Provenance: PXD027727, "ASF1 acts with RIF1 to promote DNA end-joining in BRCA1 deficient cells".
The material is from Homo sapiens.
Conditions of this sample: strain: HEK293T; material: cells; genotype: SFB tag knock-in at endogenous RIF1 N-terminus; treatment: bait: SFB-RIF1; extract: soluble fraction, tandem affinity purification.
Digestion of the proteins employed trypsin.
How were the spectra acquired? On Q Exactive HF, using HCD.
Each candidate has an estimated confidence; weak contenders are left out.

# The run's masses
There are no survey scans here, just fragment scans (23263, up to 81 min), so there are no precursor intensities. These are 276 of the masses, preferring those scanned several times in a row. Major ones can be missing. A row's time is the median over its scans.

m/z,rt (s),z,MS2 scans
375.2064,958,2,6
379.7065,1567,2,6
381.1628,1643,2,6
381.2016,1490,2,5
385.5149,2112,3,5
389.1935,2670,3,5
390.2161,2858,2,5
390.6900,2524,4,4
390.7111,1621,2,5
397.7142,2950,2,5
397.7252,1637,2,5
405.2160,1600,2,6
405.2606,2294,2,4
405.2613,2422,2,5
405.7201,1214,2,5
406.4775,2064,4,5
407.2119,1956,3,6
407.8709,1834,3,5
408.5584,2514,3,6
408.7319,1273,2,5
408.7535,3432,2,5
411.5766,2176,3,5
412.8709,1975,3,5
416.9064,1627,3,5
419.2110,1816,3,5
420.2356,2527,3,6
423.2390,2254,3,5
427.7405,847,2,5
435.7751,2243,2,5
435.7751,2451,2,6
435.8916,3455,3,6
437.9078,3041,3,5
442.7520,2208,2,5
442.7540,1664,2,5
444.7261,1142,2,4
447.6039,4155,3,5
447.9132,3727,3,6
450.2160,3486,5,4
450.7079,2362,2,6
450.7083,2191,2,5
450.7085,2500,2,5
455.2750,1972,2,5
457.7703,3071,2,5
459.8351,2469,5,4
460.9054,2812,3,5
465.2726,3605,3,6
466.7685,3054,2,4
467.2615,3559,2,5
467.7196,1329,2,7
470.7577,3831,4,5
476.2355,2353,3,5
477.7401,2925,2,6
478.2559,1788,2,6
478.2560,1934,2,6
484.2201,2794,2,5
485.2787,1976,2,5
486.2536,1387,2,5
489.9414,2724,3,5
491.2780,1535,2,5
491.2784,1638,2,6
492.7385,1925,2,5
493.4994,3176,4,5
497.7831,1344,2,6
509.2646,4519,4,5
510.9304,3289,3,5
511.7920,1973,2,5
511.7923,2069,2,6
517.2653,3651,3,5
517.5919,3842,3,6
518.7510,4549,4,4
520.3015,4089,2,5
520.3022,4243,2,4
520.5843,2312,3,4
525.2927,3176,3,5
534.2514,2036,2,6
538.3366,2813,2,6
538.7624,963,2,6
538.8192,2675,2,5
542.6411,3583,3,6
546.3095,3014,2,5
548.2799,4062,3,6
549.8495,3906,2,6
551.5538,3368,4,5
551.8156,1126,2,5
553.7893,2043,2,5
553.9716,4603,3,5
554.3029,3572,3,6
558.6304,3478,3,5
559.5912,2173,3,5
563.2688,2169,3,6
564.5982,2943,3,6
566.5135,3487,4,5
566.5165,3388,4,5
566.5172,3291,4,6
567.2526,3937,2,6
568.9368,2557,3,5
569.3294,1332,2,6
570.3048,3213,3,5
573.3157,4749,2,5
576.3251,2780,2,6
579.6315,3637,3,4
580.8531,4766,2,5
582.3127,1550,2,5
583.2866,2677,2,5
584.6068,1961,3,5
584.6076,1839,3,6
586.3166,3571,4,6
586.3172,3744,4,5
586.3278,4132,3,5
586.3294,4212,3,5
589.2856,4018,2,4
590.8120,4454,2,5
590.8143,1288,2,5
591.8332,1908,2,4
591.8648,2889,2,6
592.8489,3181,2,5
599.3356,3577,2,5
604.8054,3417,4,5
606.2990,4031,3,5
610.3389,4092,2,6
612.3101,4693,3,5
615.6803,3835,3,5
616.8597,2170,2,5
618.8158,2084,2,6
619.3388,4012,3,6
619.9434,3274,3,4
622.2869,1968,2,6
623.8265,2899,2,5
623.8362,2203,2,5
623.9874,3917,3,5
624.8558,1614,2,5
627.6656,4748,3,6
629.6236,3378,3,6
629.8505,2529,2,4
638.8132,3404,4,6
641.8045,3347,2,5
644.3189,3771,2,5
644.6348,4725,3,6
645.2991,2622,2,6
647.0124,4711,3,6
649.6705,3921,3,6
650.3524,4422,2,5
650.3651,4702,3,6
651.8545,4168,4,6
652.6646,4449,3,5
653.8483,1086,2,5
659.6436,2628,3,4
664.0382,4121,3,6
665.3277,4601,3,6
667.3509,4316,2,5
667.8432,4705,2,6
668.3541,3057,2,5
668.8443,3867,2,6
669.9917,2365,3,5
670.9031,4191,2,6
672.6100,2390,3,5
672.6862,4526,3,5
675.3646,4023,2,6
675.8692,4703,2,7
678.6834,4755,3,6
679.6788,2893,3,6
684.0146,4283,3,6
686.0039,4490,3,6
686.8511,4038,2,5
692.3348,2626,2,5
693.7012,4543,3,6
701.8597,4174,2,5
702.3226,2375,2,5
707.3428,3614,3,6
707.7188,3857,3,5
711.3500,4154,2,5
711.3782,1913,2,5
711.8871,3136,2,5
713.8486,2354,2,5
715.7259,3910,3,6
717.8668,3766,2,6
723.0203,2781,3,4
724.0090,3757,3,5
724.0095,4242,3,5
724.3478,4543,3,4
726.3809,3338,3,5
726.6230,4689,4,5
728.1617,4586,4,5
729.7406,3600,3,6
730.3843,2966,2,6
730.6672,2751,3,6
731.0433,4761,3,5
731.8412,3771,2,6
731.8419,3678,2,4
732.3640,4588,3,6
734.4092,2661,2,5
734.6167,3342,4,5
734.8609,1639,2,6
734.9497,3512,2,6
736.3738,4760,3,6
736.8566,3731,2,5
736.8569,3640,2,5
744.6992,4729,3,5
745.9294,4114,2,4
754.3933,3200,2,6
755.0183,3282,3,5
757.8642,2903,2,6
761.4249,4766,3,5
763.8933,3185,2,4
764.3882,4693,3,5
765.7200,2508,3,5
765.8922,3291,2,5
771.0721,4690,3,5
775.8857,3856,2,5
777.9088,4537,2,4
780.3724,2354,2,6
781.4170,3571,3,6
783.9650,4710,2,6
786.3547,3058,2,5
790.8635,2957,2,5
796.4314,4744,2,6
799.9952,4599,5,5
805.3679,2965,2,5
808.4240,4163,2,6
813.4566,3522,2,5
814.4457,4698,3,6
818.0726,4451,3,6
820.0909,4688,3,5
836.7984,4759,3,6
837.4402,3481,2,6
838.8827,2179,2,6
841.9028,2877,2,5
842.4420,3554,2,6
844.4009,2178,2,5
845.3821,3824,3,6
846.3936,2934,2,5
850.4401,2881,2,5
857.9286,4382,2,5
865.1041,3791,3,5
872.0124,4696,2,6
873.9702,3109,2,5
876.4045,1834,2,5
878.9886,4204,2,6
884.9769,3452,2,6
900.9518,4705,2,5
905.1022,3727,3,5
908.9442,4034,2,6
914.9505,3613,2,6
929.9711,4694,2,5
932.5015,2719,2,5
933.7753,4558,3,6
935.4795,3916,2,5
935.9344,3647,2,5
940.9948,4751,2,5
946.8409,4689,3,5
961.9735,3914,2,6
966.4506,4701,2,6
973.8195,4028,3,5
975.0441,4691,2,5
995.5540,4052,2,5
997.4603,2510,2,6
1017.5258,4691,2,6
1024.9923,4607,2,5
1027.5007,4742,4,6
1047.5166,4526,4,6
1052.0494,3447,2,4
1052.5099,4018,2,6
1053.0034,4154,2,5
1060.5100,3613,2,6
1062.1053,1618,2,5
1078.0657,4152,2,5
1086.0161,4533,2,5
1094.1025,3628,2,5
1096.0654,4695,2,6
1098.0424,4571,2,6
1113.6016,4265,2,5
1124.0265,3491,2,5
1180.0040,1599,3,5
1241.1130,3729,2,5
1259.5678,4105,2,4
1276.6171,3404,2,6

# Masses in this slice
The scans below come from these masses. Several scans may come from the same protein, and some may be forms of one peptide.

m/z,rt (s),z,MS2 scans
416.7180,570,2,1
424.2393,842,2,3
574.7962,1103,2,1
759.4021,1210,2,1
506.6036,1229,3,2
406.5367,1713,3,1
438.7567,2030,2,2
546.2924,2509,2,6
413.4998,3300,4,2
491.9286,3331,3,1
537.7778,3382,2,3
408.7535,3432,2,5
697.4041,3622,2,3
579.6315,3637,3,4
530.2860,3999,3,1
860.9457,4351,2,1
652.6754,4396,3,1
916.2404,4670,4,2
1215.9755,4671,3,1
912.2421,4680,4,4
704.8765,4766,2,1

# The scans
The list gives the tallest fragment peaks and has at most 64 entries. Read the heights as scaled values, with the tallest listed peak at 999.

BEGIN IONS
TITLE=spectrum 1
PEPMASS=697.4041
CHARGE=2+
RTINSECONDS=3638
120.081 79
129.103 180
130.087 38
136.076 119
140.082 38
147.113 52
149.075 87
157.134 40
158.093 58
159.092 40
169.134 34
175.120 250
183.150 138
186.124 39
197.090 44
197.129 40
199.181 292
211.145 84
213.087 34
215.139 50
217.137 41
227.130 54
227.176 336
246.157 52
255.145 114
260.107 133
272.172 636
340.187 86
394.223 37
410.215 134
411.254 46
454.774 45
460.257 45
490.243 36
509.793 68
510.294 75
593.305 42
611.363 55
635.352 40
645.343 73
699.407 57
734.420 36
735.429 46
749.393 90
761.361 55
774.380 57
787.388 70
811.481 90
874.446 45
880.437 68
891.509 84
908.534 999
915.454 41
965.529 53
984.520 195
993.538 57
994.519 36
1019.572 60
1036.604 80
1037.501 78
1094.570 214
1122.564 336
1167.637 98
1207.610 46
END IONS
Assignment: LLMQPLSSIHVR
Estimated probability: 99%
Ion assignments: 158.09 [y1-NH3] | 175.12 [y1] | 199.18 [a2] | 227.18 [b2] | 394.22 [y3-NH3] | 454.77 [y8++] | 509.79 [y9-H2O++] | 510.29 [y9-NH3++] | 611.36 [y5] | 635.35 [internal PLSSIH] | 811.48 [y7] | 891.51 [y8-NH3] | 908.53 [y8] | 1019.57 [y9-NH3] | 1036.60 [y9] | 1167.64 [y10]

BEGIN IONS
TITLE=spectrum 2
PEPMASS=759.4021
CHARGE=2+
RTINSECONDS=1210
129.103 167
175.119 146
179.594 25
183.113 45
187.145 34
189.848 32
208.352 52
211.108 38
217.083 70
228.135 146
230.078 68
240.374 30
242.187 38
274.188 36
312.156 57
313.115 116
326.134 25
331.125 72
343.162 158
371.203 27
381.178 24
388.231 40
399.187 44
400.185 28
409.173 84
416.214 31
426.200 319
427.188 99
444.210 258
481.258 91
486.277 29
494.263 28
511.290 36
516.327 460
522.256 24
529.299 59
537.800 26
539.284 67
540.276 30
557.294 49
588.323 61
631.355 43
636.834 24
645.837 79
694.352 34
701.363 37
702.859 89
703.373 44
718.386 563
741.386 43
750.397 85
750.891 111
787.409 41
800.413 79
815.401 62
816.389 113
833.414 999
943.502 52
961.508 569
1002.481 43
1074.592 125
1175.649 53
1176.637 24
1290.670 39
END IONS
Assignment: LNDTIKN[Deamidated]SDKNVR
Estimated probability: 99%
Ion assignments: 175.12 [y1] | 211.11 [b2-NH3] | 217.08 [internal DT] | 228.14 [b2] | 230.08 [internal ND] | 242.19 [internal IK] | 274.19 [y2] | 313.12 [internal NDT-H2O] | 326.13 [b3-NH3] | 331.13 [internal NDT] | 343.16 [b3] | 371.20 [y3-NH3] | 388.23 [y3] | 416.21 [a4] | 426.20 [b4-H2O] | 427.19 [b4-NH3] | 444.21 [b4] | 481.26 [y8++] | 516.33 [y4] | 529.30 [a5] | 537.80 [y9++] | 539.28 [b5-H2O] | 557.29 [b5] | 588.32 [y10++] | 631.36 [y5] | 636.83 [y11-H2O++] | 645.84 [y11++] | 694.35 [y12-NH3++] | 701.36 [y6-NH3] | 702.86 [y12++] | 718.39 [y6] | 750.40 [precursor-H2O++] | 750.89 [precursor-NH3++] | 800.41 [b7] | 815.40 [y7-H2O] | 816.39 [y7-NH3] | 833.41 [y7] | 943.50 [y8-H2O] | 961.51 [y8] | 1002.48 [b9] | 1074.59 [y9] | 1175.65 [y10] | 1290.67 [y11]

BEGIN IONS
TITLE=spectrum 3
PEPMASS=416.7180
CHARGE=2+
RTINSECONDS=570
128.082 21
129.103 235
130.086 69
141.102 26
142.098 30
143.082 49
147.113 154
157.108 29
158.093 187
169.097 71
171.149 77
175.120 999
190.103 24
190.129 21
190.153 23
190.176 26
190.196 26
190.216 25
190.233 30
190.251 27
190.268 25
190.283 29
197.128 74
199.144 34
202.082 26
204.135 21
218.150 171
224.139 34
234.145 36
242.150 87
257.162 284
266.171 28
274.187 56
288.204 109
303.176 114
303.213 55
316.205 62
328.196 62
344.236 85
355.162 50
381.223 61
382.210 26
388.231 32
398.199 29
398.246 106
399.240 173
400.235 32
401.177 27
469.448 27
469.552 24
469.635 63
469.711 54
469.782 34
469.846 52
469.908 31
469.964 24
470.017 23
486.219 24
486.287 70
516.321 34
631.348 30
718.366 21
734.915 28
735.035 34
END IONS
Relative to scan 2, this peptide measures about 685.37 Da lighter. The peaks in common include scan 2's y1, y2, y3, y4 and y5.
Assignment: NSDKNVR
Estimated probability: 95%
Ion assignments: 157.11 [y1-H2O] | 158.09 [y1-NH3] | 175.12 [y1] | 202.08 [b2] | 257.16 [y2-NH3] | 274.19 [y2] | 388.23 [y3] | 516.32 [y4] | 631.35 [y5]

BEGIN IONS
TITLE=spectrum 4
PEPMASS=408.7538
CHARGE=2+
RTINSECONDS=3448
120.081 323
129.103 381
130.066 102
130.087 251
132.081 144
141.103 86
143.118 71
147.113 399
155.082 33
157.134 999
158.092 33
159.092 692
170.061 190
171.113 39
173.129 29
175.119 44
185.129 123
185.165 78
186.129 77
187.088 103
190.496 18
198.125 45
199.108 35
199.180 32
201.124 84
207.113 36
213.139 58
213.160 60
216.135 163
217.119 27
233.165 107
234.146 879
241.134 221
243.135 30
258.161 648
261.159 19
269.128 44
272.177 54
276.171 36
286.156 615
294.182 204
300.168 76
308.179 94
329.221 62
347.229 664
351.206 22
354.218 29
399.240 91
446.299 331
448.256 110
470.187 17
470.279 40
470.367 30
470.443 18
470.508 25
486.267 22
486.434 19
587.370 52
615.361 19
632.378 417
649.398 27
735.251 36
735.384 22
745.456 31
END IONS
Assignment: ALWVISK
Estimated probability: 99%
Ion assignments: 129.10 [y1-H2O] | 130.09 [y1-NH3] | 147.11 [y1] | 157.13 [a2] | 159.09 [imm(W)] | 173.13 [internal IS-CO] | 185.13 [b2] | 185.17 [internal VI-CO] | 201.12 [internal IS] | 213.16 [internal VI] | 216.14 [y2-H2O] | 217.12 [y2-NH3] | 234.15 [y2] | 258.16 [internal WV-CO] | 286.16 [internal WV] | 308.18 [y5-NH3++] | 329.22 [y3-H2O] | 347.23 [y3] | 399.24 [internal LWV] | 446.30 [y4] | 470.28 [b4] | 632.38 [y5] | 745.46 [y6]

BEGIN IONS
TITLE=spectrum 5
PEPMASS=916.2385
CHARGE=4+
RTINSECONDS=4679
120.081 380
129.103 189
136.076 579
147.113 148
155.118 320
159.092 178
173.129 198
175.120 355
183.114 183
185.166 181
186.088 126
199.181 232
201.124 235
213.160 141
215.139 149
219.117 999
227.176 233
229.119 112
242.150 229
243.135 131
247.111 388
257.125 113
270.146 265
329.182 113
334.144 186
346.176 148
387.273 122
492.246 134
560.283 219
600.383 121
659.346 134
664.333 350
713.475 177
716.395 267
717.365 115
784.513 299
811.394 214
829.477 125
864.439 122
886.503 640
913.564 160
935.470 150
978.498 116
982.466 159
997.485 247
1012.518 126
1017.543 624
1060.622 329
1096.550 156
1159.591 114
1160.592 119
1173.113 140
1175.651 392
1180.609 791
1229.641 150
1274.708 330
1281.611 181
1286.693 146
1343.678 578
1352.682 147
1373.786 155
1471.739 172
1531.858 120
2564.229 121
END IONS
Assignment: M[Oxidation]VSSIIDSLEILFNKGETHSAVVDFEALNVIVR
Estimated probability: 99%
Ion assignments: 120.08 [imm(F)] | 175.12 [y1] | 183.11 [b2-CH4SO] | 219.12 [a2] | 247.11 [b2] | 270.15 [b3-CH4SO] | 334.14 [b3] | 387.27 [y3] | 600.38 [y5] | 713.48 [y6] | 784.51 [y7] | 913.56 [y8] | 978.50 [y18++] | 1060.62 [y9] | 1173.11 [y21++] | 1175.65 [y10] | 1229.64 [y22++] | 1274.71 [y11] | 1373.79 [y12] | 1531.86 [y14]

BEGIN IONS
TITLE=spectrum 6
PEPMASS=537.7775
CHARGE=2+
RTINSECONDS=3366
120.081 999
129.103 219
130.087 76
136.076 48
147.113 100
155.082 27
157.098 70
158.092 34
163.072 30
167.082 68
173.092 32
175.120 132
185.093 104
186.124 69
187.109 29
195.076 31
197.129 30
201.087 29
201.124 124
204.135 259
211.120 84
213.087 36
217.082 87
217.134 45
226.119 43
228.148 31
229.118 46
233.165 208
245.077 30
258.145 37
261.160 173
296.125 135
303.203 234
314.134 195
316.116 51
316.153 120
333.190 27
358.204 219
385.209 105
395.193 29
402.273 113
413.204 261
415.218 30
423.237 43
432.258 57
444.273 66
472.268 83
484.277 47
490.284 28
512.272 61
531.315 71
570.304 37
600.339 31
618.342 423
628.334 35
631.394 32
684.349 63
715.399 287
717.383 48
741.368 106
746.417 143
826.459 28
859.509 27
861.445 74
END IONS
Assignment: [Gln->pyro-Glu]-QTFPSEVVGK
Estimated probability: 99%
Ion assignments: 120.08 [imm(F)] | 129.10 [y1-H2O] | 130.09 [y1-NH3] | 147.11 [y1] | 157.10 [internal VG] | 185.09 [a2] | 186.12 [y2-H2O] | 187.11 [y2-NH3] | 195.08 [b2-H2O] | 201.12 [internal EV-CO] | 204.14 [y2] | 213.09 [b2] | 217.08 [internal SE] | 229.12 [internal EV] | 296.13 [internal PSE-H2O] | 303.20 [y3] | 314.13 [internal PSE] | 316.15 [internal SEV] | 358.20 [y7++] | 385.21 [internal EVVG] | 402.27 [y4] | 413.20 [internal PSEV] | 415.22 [internal SEVV] | 512.27 [internal PSEVV] | 531.32 [y5] | 600.34 [y6-H2O] | 618.34 [y6] | 715.40 [y7]

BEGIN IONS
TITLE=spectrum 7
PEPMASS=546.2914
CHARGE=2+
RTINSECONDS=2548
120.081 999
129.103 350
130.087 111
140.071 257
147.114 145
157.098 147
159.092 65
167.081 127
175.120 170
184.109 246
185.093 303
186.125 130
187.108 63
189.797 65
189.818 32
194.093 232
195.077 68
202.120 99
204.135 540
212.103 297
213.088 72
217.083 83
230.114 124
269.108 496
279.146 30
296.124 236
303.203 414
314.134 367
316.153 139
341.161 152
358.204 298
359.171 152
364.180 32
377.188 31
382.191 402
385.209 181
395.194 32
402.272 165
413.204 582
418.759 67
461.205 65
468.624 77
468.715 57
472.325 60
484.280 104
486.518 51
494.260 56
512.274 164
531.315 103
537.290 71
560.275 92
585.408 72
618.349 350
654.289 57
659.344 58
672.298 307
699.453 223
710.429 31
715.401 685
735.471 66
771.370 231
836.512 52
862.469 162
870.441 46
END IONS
Compared with scan 6, the neutral mass is about 17.03 Da heavier. The peaks in common include scan 6's y1, y2, y3, y4, y5, y6, y7 and y7++. Moved by the same mass: that scan's b2 to 230.11.
Assignment: QTFPSEVVGK
Estimated probability: 99%
Ion assignments: 120.08 [imm(F)] | 129.10 [y1-H2O] | 130.09 [y1-NH3] | 147.11 [y1] | 157.10 [internal VG] | 167.08 [internal PS-H2O] | 185.09 [internal PS] | 186.13 [y2-H2O] | 187.11 [y2-NH3] | 202.12 [a2] | 204.14 [y2] | 212.10 [b2-H2O] | 213.09 [b2-NH3] | 217.08 [internal SE] | 230.11 [b2] | 296.12 [internal PSE-H2O] | 303.20 [y3] | 314.13 [internal PSE] | 316.15 [internal SEV] | 358.20 [y7++] | 359.17 [b3-H2O] | 385.21 [internal EVVG] | 402.27 [y4] | 413.20 [internal PSEV] | 461.21 [internal FPSE] | 512.27 [internal PSEVV] | 531.32 [y5] | 537.29 [precursor-H2O++] | 618.35 [y6] | 672.30 [b6-H2O] | 715.40 [y7] | 771.37 [b7-H2O] | 862.47 [y8] | 870.44 [b8-H2O]

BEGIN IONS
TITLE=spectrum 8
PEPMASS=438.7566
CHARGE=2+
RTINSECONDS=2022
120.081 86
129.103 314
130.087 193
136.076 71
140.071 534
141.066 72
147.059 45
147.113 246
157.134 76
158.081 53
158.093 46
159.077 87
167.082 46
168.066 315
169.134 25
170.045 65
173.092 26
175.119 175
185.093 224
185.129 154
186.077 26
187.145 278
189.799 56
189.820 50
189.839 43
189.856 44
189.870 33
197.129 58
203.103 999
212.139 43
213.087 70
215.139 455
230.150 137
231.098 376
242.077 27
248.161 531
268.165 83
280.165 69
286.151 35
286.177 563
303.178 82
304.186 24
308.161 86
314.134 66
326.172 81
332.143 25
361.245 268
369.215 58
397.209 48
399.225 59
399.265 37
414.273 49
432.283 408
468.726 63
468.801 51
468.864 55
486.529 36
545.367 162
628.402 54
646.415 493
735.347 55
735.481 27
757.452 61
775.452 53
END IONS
Assignment: TETLALTK
Estimated probability: 99%
Ion assignments: 129.10 [y1-H2O] | 130.09 [y1-NH3] | 147.11 [y1] | 157.13 [internal LA-CO] | 185.13 [internal LA] | 187.15 [internal TL-CO] | 197.13 [internal TL-H2O] | 203.10 [a2] | 213.09 [b2-H2O] | 215.14 [internal TL] | 230.15 [y2-H2O] | 231.10 [b2] | 248.16 [y2] | 268.17 [internal TLA-H2O] | 286.18 [internal TLA] | 314.13 [b3-H2O] | 332.14 [b3] | 361.25 [y3] | 414.27 [y4-H2O] | 432.28 [y4] | 545.37 [y5] | 628.40 [y6-H2O] | 646.42 [y6] | 757.45 [y7-H2O] | 775.45 [y7]

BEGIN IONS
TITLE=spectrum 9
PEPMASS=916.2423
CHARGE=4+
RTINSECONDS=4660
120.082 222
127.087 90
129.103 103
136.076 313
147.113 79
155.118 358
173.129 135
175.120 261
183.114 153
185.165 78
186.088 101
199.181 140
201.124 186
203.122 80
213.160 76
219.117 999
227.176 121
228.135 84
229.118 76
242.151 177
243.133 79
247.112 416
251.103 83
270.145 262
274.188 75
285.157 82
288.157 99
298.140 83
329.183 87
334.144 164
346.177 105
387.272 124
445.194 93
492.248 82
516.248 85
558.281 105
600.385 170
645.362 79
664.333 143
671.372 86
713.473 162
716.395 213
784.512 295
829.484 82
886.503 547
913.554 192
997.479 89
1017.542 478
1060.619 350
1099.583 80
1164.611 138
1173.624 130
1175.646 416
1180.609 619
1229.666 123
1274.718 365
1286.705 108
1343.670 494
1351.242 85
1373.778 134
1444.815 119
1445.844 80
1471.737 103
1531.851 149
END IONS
The same precursor as scan 5 and at about the same time. Shared peaks include scan 5's y7, y8, y9, y10, y11, y12, y14 and y22++.
Assignment: M[Oxidation]VSSIIDSLEILFNKGETHSAVVDFEALNVIVR
Estimated probability: 90%
Ion assignments: 120.08 [imm(F)] | 173.13 [internal SI-CO] | 175.12 [y1] | 183.11 [b2-CH4SO] | 185.17 [internal VI-CO] | 199.18 [internal II-CO] | 201.12 [internal SI] | 213.16 [internal VI] | 219.12 [a2] | 227.18 [internal II] | 228.14 [internal LN] | 229.12 [internal ID] | 243.13 [internal LE] | 247.11 [b2] | 270.15 [b3-CH4SO] | 274.19 [y2] | 288.16 [internal SSI] | 334.14 [b3] | 387.27 [y3] | 445.19 [internal DSLE] | 516.25 [b5-H2O] | 600.39 [y5] | 713.47 [y6] | 784.51 [y7] | 913.55 [y8] | 1060.62 [y9] | 1099.58 [y20++] | 1164.61 [y21-NH3++] | 1175.65 [y10] | 1229.67 [y22++] | 1274.72 [y11] | 1373.78 [y12] | 1444.82 [y13] | 1531.85 [y14]

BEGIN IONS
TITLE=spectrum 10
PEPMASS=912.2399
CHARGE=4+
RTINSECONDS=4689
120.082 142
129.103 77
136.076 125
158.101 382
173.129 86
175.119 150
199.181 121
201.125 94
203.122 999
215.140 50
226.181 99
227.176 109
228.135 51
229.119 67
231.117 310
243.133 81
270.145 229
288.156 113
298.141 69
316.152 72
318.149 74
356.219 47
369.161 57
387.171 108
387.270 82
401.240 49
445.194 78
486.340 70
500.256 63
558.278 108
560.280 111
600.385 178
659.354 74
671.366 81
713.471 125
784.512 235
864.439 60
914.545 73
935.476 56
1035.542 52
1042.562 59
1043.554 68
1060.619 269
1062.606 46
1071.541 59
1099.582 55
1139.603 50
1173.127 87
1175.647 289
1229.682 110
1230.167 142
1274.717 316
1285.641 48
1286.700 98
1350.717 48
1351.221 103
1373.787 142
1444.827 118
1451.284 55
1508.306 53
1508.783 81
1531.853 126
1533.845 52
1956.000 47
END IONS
Relative to scan 5, this peptide measures about 15.99 Da lighter. Shared peaks include scan 5's y6, y7, y9, y10, y11, y12, y14 and y21++. Shifted by that mass: scan 5's b2 to 231.12, b3 to 318.15.
Assignment: MVSSIIDSLEILFNKGETHSAVVDFEALNVIVR
Estimated probability: 99%
Ion assignments: 120.08 [imm(F)] | 173.13 [internal SI-CO] | 175.12 [y1] | 199.18 [internal II-CO] | 201.13 [internal SI] | 203.12 [a2] | 215.14 [internal LE-CO] | 227.18 [internal II] | 228.14 [internal LN] | 229.12 [internal ID] | 231.12 [b2] | 243.13 [internal LE] | 270.15 [internal SSI-H2O] | 288.16 [internal SSI] | 298.14 [internal IDS-H2O] | 316.15 [internal IDS] | 318.15 [b3] | 356.22 [internal LEI] | 387.17 [b4-H2O] | 387.27 [y3] | 401.24 [internal SSII] | 445.19 [internal DSLE] | 486.34 [y4] | 500.26 [b5-H2O] | 600.39 [y5] | 713.47 [y6] | 784.51 [y7] | 1042.56 [y19++] | 1043.55 [y28+++] | 1060.62 [y9] | 1099.58 [y20++] | 1173.13 [y21++] | 1175.65 [y10] | 1229.68 [y22++] | 1274.72 [y11] | 1350.72 [y24++] | 1351.22 [y24++ isotope] | 1373.79 [y12] | 1444.83 [y13] | 1508.31 [y27++] | 1531.85 [y14] | 1956.00 [y18]

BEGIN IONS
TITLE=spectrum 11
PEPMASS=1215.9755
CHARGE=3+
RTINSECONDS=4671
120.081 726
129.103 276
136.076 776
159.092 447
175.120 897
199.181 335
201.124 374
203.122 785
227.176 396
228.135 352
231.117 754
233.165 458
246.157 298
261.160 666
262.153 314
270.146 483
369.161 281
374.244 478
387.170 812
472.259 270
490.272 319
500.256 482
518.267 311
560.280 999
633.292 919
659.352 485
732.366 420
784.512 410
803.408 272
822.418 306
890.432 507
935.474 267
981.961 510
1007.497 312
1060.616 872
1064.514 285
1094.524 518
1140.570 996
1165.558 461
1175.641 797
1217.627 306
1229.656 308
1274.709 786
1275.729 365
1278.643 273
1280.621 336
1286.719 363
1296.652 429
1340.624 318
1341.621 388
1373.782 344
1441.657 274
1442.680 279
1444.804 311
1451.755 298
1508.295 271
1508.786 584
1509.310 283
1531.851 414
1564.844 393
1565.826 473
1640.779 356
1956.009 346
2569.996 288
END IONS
The same neutral mass as scan 10, in a different charge state and at about the same time. The peaks in common include that scan's y10, y11, y12, y13, y14, y18, y22++ and y27++.
Assignment: MVSSIIDSLEILFNKGETHSAVVDFEALNVIVR
Estimated probability: 90%
Ion assignments: 120.08 [imm(F)] | 175.12 [y1] | 203.12 [a2] | 231.12 [b2] | 374.24 [internal ILF] | 387.17 [b4-H2O] | 490.27 [a5] | 500.26 [b5-H2O] | 518.27 [b5] | 784.51 [y7] | 1060.62 [y9] | 1175.64 [y10] | 1229.66 [y22++] | 1274.71 [y11] | 1373.78 [y12] | 1444.80 [y13] | 1508.30 [y27++] | 1508.79 [y27++ isotope] | 1531.85 [y14] | 1564.84 [y28++] | 1956.01 [y18]

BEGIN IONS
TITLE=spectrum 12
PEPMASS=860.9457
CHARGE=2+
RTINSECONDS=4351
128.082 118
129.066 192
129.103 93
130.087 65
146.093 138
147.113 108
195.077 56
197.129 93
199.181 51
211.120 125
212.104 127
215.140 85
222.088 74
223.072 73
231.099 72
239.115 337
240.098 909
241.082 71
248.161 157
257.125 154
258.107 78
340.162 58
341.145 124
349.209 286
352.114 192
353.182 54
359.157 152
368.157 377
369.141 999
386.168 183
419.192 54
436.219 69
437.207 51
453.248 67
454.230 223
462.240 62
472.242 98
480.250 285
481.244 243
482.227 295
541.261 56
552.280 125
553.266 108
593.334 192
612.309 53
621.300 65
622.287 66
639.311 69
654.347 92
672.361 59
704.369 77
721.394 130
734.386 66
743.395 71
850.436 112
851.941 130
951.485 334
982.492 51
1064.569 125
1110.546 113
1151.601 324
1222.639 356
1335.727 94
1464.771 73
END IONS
Assignment: QQEIASITEQLMTTK
Estimated probability: 99%
Ion assignments: 129.10 [y1-H2O] | 130.09 [y1-NH3] | 147.11 [y1] | 197.13 [internal IT-H2O] | 215.14 [internal IT] | 231.10 [internal TE] | 239.12 [b2-H2O] | 240.10 [b2-NH3] | 248.16 [y2] | 257.13 [b2] | 258.11 [internal QE] | 341.15 [internal TEQ-H2O] | 349.21 [y3] | 359.16 [internal TEQ] | 368.16 [b3-H2O] | 369.14 [b3-NH3] | 386.17 [b3] | 462.24 [y4-H2O] | 472.24 [internal ITEQ] | 480.25 [y4] | 481.24 [b4-H2O] | 482.23 [b4-NH3] | 552.28 [b5-H2O] | 553.27 [b5-NH3] | 593.33 [y5] | 639.31 [b6-H2O] | 704.37 [y6-NH3] | 721.39 [y6] | 850.44 [y7] | 851.94 [precursor-H2O++] | 951.49 [y8] | 982.49 [b9-H2O] | 1064.57 [y9] | 1110.55 [b10-H2O] | 1151.60 [y10] | 1222.64 [y11] | 1335.73 [y12] | 1464.77 [y13]

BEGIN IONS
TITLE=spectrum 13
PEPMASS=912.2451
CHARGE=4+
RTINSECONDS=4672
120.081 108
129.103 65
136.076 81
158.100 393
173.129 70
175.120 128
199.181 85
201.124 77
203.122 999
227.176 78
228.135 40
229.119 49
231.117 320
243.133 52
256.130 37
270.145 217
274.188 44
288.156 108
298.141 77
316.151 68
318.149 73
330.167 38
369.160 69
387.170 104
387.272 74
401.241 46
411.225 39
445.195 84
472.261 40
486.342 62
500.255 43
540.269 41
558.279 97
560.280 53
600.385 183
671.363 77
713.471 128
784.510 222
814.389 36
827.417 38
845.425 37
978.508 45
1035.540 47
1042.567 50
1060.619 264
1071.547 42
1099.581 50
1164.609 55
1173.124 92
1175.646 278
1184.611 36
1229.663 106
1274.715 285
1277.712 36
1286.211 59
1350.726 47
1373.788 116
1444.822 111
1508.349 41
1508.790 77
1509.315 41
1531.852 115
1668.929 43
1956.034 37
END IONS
Same precursor as scan 10 and at about the same time. The peaks in common include that scan's y13, y14, y18, y19++, y20++, y21++, y22++ and y24++.
Assignment: MVSSIIDSLEILFNKGETHSAVVDFEALNVIVR
Estimated probability: 90%
Ion assignments: 120.08 [imm(F)] | 173.13 [internal SI-CO] | 175.12 [y1] | 199.18 [internal II-CO] | 201.12 [internal SI] | 203.12 [a2] | 227.18 [internal II] | 228.14 [internal LN] | 229.12 [internal ID] | 231.12 [b2] | 243.13 [internal LE] | 270.15 [internal SSI-H2O] | 274.19 [y2] | 288.16 [internal SSI] | 298.14 [internal IDS-H2O] | 316.15 [internal IDS] | 318.15 [b3] | 330.17 [internal SLE] | 387.17 [b4-H2O] | 387.27 [y3] | 401.24 [internal SSII] | 445.20 [internal DSLE] | 486.34 [y4] | 500.26 [b5-H2O] | 600.39 [y5] | 713.47 [y6] | 784.51 [y7] | 978.51 [y18++] | 1042.57 [y19++] | 1060.62 [y9] | 1099.58 [y20++] | 1164.61 [y21-NH3++] | 1173.12 [y21++] | 1175.65 [y10] | 1229.66 [y22++] | 1274.72 [y11] | 1286.21 [y23++] | 1350.73 [y24++] | 1373.79 [y12] | 1444.82 [y13] | 1531.85 [y14] | 1668.93 [y15] | 1956.03 [y18]

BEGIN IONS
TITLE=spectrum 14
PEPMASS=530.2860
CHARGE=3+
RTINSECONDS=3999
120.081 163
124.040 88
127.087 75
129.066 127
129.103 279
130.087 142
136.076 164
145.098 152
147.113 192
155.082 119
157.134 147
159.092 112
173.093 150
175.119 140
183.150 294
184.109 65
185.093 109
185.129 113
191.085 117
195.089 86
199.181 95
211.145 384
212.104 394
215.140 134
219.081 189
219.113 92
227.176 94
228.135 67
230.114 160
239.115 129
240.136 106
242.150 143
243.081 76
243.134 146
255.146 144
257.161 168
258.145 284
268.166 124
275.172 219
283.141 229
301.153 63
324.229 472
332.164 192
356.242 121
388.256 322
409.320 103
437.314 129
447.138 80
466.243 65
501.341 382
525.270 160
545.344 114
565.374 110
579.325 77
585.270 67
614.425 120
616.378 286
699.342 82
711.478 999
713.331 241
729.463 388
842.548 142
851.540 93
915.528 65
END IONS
Assignment: GATALEMGM[Oxidation]PLLLQK
Estimated probability: 95%
Ion assignments: 129.07 [b2] | 129.10 [y1-H2O] | 130.09 [y1-NH3] | 147.11 [y1] | 212.10 [b3-H2O] | 230.11 [b3] | 257.16 [y2-H2O] | 258.15 [y2-NH3] | 275.17 [y2] | 283.14 [b4-H2O] | 301.15 [b4] | 324.23 [internal PLL] | 356.24 [y6++] | 388.26 [y3] | 437.31 [internal PLLL] | 501.34 [y4] | 525.27 [b6-H2O] | 565.37 [internal PLLLQ] | 614.43 [y5] | 711.48 [y6] | 713.33 [b8-H2O] | 851.54 [y8-CH4SO] | 915.53 [y8]

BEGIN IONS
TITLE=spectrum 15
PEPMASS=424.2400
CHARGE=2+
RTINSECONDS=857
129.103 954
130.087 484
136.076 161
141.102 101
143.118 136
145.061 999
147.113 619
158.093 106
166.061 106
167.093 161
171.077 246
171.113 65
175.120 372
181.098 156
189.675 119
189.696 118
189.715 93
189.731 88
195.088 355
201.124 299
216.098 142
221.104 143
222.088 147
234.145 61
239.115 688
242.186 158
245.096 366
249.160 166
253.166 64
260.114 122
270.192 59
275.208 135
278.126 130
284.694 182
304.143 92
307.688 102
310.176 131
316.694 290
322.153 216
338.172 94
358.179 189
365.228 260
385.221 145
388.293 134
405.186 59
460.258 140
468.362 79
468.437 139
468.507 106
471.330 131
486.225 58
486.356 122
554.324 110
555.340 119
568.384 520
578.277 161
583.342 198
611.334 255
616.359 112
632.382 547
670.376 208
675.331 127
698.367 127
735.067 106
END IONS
Assignment: SGAPM[Oxidation]IKK
Estimated probability: 99%
Ion assignments: 129.10 [y1-H2O] | 130.09 [y1-NH3] | 145.06 [b2] | 147.11 [y1] | 216.10 [b3] | 275.21 [y2] | 284.69 [y5-CH4SO++] | 316.69 [y5++] | 358.18 [internal PM[Oxidation]I] | 388.29 [y3] | 471.33 [y4-CH4SO] | 568.38 [y5-CH4SO] | 632.38 [y5]

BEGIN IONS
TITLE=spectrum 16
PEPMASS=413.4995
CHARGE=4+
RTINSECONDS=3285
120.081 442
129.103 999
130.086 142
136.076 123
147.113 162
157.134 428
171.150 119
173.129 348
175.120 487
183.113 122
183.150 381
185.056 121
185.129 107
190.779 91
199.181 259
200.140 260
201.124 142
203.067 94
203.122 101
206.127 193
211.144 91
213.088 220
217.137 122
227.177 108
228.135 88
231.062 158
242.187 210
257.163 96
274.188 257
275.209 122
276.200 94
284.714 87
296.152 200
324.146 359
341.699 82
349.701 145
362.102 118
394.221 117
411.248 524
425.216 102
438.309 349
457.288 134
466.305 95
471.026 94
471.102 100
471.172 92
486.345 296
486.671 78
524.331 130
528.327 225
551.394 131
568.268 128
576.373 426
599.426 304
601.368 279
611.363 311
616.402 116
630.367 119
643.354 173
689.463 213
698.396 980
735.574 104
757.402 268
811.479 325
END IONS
Relative to scan 1, this peptide measures about 257.18 Da heavier. The peaks in common include scan 1's y1, y5 and y7.
Assignment: LKLLM[Oxidation]QPLSSIHVR
Estimated probability: 99%
Ion assignments: 175.12 [y1] | 206.13 [y3++] | 242.19 [b2] | 257.16 [y2-NH3] | 274.19 [y2] | 349.70 [y6++] | 394.22 [y3-NH3] | 411.25 [y3] | 425.22 [internal SSIH] | 524.33 [y4] | 551.39 [b5-CH4SO] | 611.36 [y5] | 698.40 [y6] | 811.48 [y7]
Another precursor seems to contribute: HWPFMVVNDAGRPK (4+, m/z 414.21): 147.11 [y1] | 324.15 [b2] | 457.29 [y4] | 528.33 [y5] | 568.27 [b4] | 643.35 [y6] | 757.40 [y7]

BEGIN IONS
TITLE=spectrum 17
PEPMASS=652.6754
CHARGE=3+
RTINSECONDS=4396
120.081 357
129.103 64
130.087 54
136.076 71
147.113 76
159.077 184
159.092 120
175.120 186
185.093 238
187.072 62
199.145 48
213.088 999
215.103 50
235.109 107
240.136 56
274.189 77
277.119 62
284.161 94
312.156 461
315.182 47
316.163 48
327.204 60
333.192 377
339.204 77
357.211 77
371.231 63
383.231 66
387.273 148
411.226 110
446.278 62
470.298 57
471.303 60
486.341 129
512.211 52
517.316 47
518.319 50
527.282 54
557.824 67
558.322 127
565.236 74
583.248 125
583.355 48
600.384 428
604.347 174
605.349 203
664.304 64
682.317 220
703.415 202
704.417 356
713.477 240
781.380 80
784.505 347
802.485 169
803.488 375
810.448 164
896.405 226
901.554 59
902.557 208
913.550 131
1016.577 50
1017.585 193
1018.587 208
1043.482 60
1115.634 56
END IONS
Relative to scan 10, the neutral mass is about 1689.93 Da lighter. Shared peaks include that scan's y1, y3, y4, y5 and y7.
Assignment: GETHSAVVDFEALNVIVR
Estimated probability: 90%
Ion assignments: 120.08 [imm(F)] | 159.08 [a2] | 175.12 [y1] | 187.07 [b2] | 274.19 [y2] | 327.20 [internal LNV] | 357.21 [internal SAVV] | 387.27 [y3] | 486.34 [y4] | 512.21 [b5] | 565.24 [b6-H2O] | 583.25 [b6] | 583.36 [y5-NH3] | 600.38 [y5] | 664.30 [b7-H2O] | 682.32 [b7] | 781.38 [b8] | 784.51 [y7] | 896.41 [b9] | 913.55 [y8] | 1043.48 [b10]

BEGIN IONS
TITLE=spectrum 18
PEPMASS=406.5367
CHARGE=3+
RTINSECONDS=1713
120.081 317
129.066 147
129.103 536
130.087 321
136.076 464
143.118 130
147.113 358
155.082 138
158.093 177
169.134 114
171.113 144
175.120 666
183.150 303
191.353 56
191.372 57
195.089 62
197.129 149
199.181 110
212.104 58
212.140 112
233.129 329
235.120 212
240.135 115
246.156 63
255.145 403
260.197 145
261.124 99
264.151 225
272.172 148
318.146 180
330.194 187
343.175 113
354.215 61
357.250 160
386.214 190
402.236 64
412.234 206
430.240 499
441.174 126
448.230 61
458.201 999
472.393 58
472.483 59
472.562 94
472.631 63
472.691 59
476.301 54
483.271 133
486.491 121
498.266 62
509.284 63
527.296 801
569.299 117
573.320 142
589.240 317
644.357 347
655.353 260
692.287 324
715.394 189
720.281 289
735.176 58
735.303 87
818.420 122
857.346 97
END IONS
Assignment: GASSPYGAPGTPR
Estimated probability: 99%
Ion assignments: 129.07 [b2] | 136.08 [imm(Y)] | 158.09 [y1-NH3] | 175.12 [y1] | 255.15 [y2-NH3] | 264.15 [y5++] | 272.17 [y2] | 318.15 [internal PYG] | 412.23 [y4-H2O] | 430.24 [y4] | 509.28 [y5-H2O] | 527.30 [y5] | 655.35 [y7] | 818.42 [y8]

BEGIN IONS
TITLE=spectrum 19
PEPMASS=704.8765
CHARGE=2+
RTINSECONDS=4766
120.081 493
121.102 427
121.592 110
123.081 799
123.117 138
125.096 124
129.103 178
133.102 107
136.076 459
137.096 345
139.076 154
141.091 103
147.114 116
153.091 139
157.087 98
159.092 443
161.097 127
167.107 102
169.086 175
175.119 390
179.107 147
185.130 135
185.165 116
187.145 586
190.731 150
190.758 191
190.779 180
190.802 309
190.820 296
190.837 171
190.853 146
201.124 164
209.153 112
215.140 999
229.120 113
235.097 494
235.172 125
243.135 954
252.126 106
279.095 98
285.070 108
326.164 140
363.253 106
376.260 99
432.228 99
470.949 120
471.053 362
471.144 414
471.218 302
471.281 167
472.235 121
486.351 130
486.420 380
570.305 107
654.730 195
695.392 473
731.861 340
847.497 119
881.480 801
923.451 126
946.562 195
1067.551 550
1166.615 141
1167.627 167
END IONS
Assignment: LEVWWYLLMR
Estimated probability: 99%
Ion assignments: 136.08 [imm(Y)] | 159.09 [imm(W)] | 175.12 [y1] | 215.14 [a2] | 243.14 [b2] | 472.24 [internal VWW] | 695.39 [y5] | 881.48 [y6] | 1067.55 [y7] | 1166.62 [y8] | 1167.63 [y8 isotope]

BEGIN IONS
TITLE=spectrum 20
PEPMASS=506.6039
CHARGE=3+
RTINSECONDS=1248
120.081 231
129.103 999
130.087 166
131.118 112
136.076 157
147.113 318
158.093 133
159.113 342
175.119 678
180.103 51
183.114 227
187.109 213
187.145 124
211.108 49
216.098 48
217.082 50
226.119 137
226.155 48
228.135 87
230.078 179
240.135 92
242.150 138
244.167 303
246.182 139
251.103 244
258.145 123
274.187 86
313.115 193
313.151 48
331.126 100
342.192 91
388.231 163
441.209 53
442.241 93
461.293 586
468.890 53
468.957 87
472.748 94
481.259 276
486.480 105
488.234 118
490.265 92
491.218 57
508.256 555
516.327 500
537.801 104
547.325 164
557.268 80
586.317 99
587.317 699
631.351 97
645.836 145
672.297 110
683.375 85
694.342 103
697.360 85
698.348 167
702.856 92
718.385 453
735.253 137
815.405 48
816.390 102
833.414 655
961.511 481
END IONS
The same neutral mass as scan 2, in a different charge state. The peaks in common include scan 2's y5, y6, y7, y8, y8++, y9++, y11++ and y12++.
Assignment: LNDTIKN[Deamidated]SDKNVR
Estimated probability: 99%
Ion assignments: 158.09 [y1-NH3] | 175.12 [y1] | 211.11 [b2-NH3] | 228.14 [b2] | 274.19 [y2] | 313.12 [internal NDT-H2O] | 331.13 [internal NDT] | 388.23 [y3] | 472.75 [y8-NH3++] | 481.26 [y8++] | 516.33 [y4] | 537.80 [y9++] | 557.27 [b10-NH3++] | 631.35 [y5] | 645.84 [y11++] | 694.34 [y12-NH3++] | 702.86 [y12++] | 718.39 [y6] | 815.41 [y7-H2O] | 816.39 [y7-NH3] | 833.41 [y7] | 961.51 [y8]

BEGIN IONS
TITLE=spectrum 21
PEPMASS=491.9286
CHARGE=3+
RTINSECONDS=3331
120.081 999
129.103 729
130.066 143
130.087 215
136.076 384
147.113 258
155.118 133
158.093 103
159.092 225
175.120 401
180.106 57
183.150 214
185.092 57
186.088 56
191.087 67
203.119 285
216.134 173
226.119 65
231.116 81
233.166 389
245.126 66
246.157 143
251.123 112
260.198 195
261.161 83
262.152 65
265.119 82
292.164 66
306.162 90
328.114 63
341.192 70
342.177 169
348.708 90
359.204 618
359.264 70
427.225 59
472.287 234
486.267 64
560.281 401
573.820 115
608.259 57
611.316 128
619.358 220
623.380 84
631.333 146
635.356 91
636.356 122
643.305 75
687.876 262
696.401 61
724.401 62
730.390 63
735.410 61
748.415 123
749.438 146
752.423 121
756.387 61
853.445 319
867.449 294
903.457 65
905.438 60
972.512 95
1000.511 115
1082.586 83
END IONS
Assignment: LFMSKN[Deamidated]ETYVLK
Estimated probability: 99%
Ion assignments: 120.08 [imm(F)] | 129.10 [y1-H2O] | 130.09 [y1-NH3] | 136.08 [imm(Y)] | 147.11 [y1] | 233.17 [a2] | 260.20 [y2] | 261.16 [b2] | 359.26 [y3] | 623.38 [y5] | 752.42 [y6] | 867.45 [y7] | 1082.59 [y9]

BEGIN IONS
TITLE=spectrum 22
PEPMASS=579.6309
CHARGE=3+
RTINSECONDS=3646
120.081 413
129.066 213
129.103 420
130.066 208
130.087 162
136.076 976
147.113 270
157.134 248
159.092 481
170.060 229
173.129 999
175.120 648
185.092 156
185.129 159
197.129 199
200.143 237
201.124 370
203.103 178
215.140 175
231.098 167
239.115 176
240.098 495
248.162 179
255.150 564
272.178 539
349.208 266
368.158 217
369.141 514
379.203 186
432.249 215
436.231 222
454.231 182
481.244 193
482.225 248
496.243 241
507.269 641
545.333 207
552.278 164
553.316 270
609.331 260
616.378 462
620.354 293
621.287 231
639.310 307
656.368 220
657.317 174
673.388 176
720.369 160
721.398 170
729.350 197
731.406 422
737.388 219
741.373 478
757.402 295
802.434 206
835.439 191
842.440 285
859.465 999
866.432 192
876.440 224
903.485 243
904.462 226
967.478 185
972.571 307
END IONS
Against scan 12, this peptide measures about 15.99 Da heavier. The peaks in common include scan 12's y1, y2 and y3. Shifted by that mass: scan 12's y4 to 496.24, y5 to 609.33, y6 to 737.39, y7 to 866.43, y8 to 967.48.
Assignment: QQEIASITEQLM[Oxidation]TTK
Estimated probability: 99%
Ion assignments: 129.10 [y1-H2O] | 130.09 [y1-NH3] | 147.11 [y1] | 239.12 [b2-H2O] | 240.10 [b2-NH3] | 248.16 [y2] | 349.21 [y3] | 368.16 [b3-H2O] | 369.14 [b3-NH3] | 432.25 [y4-CH4SO] | 481.24 [b4-H2O] | 482.23 [b4-NH3] | 496.24 [y4] | 545.33 [y5-CH4SO] | 552.28 [b5-H2O] | 609.33 [y5] | 639.31 [b6-H2O] | 657.32 [b6] | 673.39 [y6-CH4SO] | 720.37 [y6-NH3] | 737.39 [y6] | 802.43 [y7-CH4SO] | 866.43 [y7] | 903.49 [y8-CH4SO] | 967.48 [y8]

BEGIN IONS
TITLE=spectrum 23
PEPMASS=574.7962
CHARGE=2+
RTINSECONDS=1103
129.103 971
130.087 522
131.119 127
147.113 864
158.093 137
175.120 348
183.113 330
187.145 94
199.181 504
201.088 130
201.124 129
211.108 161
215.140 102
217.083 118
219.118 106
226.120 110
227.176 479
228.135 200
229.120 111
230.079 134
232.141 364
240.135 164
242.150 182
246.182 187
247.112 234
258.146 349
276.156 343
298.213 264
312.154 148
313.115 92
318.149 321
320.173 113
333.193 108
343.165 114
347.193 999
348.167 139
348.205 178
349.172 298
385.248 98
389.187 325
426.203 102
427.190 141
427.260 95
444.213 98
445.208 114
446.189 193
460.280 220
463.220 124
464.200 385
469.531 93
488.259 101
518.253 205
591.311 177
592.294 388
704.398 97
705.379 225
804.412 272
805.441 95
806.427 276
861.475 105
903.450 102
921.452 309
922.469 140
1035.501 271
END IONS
Relative to scan 2, this peptide measures about 369.21 Da lighter. Shared peaks include scan 2's b2, b3 and b4. Shifted by that mass: that scan's y4 to 147.11 (y1 here), y6 to 349.17 (y3 here), y7 to 464.20 (y4 here), y8 to 592.29 (y5 here), y9 to 705.38 (y6 here).
Assignment: LNDTIKN[Deamidated]SDK
Estimated probability: 95%
Ion assignments: 129.10 [y1-H2O] | 130.09 [y1-NH3] | 147.11 [y1] | 211.11 [b2-NH3] | 228.14 [b2] | 343.17 [b3] | 349.17 [y3] | 426.20 [b4-H2O] | 444.21 [b4] | 446.19 [y4-H2O] | 464.20 [y4] | 518.25 [y9++] | 592.29 [y5] | 705.38 [y6] | 806.43 [y7] | 903.45 [y8-H2O] | 921.45 [y8] | 1035.50 [y9]

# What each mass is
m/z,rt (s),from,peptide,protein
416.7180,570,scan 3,NSDKNVR,RIF1
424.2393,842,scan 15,SGAPM[Oxidation]IKK,RIF1
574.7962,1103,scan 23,LNDTIKN[Deamidated]SDK,RIF1
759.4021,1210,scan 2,LNDTIKN[Deamidated]SDKNVR,RIF1
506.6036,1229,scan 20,LNDTIKN[Deamidated]SDKNVR,RIF1
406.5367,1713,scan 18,GASSPYGAPGTPR,RIF1
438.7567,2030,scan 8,TETLALTK,RIF1
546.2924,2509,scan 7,QTFPSEVVGK,RIF1
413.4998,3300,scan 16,LKLLM[Oxidation]QPLSSIHVR,RIF1
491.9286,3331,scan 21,LFMSKN[Deamidated]ETYVLK,RIF1
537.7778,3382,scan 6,[Gln->pyro-Glu]-QTFPSEVVGK,RIF1
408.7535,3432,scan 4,ALWVISK,RIF1
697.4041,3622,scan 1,LLMQPLSSIHVR,RIF1
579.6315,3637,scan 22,QQEIASITEQLM[Oxidation]TTK,RIF1
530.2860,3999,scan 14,GATALEMGM[Oxidation]PLLLQK,RIF1
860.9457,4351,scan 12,QQEIASITEQLMTTK,RIF1
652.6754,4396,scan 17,GETHSAVVDFEALNVIVR,RIF1
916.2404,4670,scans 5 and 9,M[Oxidation]VSSIIDSLEILFNKGETHSAVVDFEALNVIVR,RIF1
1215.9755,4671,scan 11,MVSSIIDSLEILFNKGETHSAVVDFEALNVIVR,RIF1
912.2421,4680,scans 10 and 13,MVSSIIDSLEILFNKGETHSAVVDFEALNVIVR,RIF1
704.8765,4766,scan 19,LEVWWYLLMR,RIF1

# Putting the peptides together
- Scans 1, 2, 3, 4, 5, 6, 7, 8, 9, 10, 11, 12, 13, 14, 15, 16, 17, 18, 19, 20, 21, 22 and 23: 16 peptides of Telomere-associated protein RIF1 (RIF1, Q5UIP0). These scans cover residues 104-116, 119-168, 203-232, 240-251, 284-291, 317-348 and 399-411 of its 2472 residues.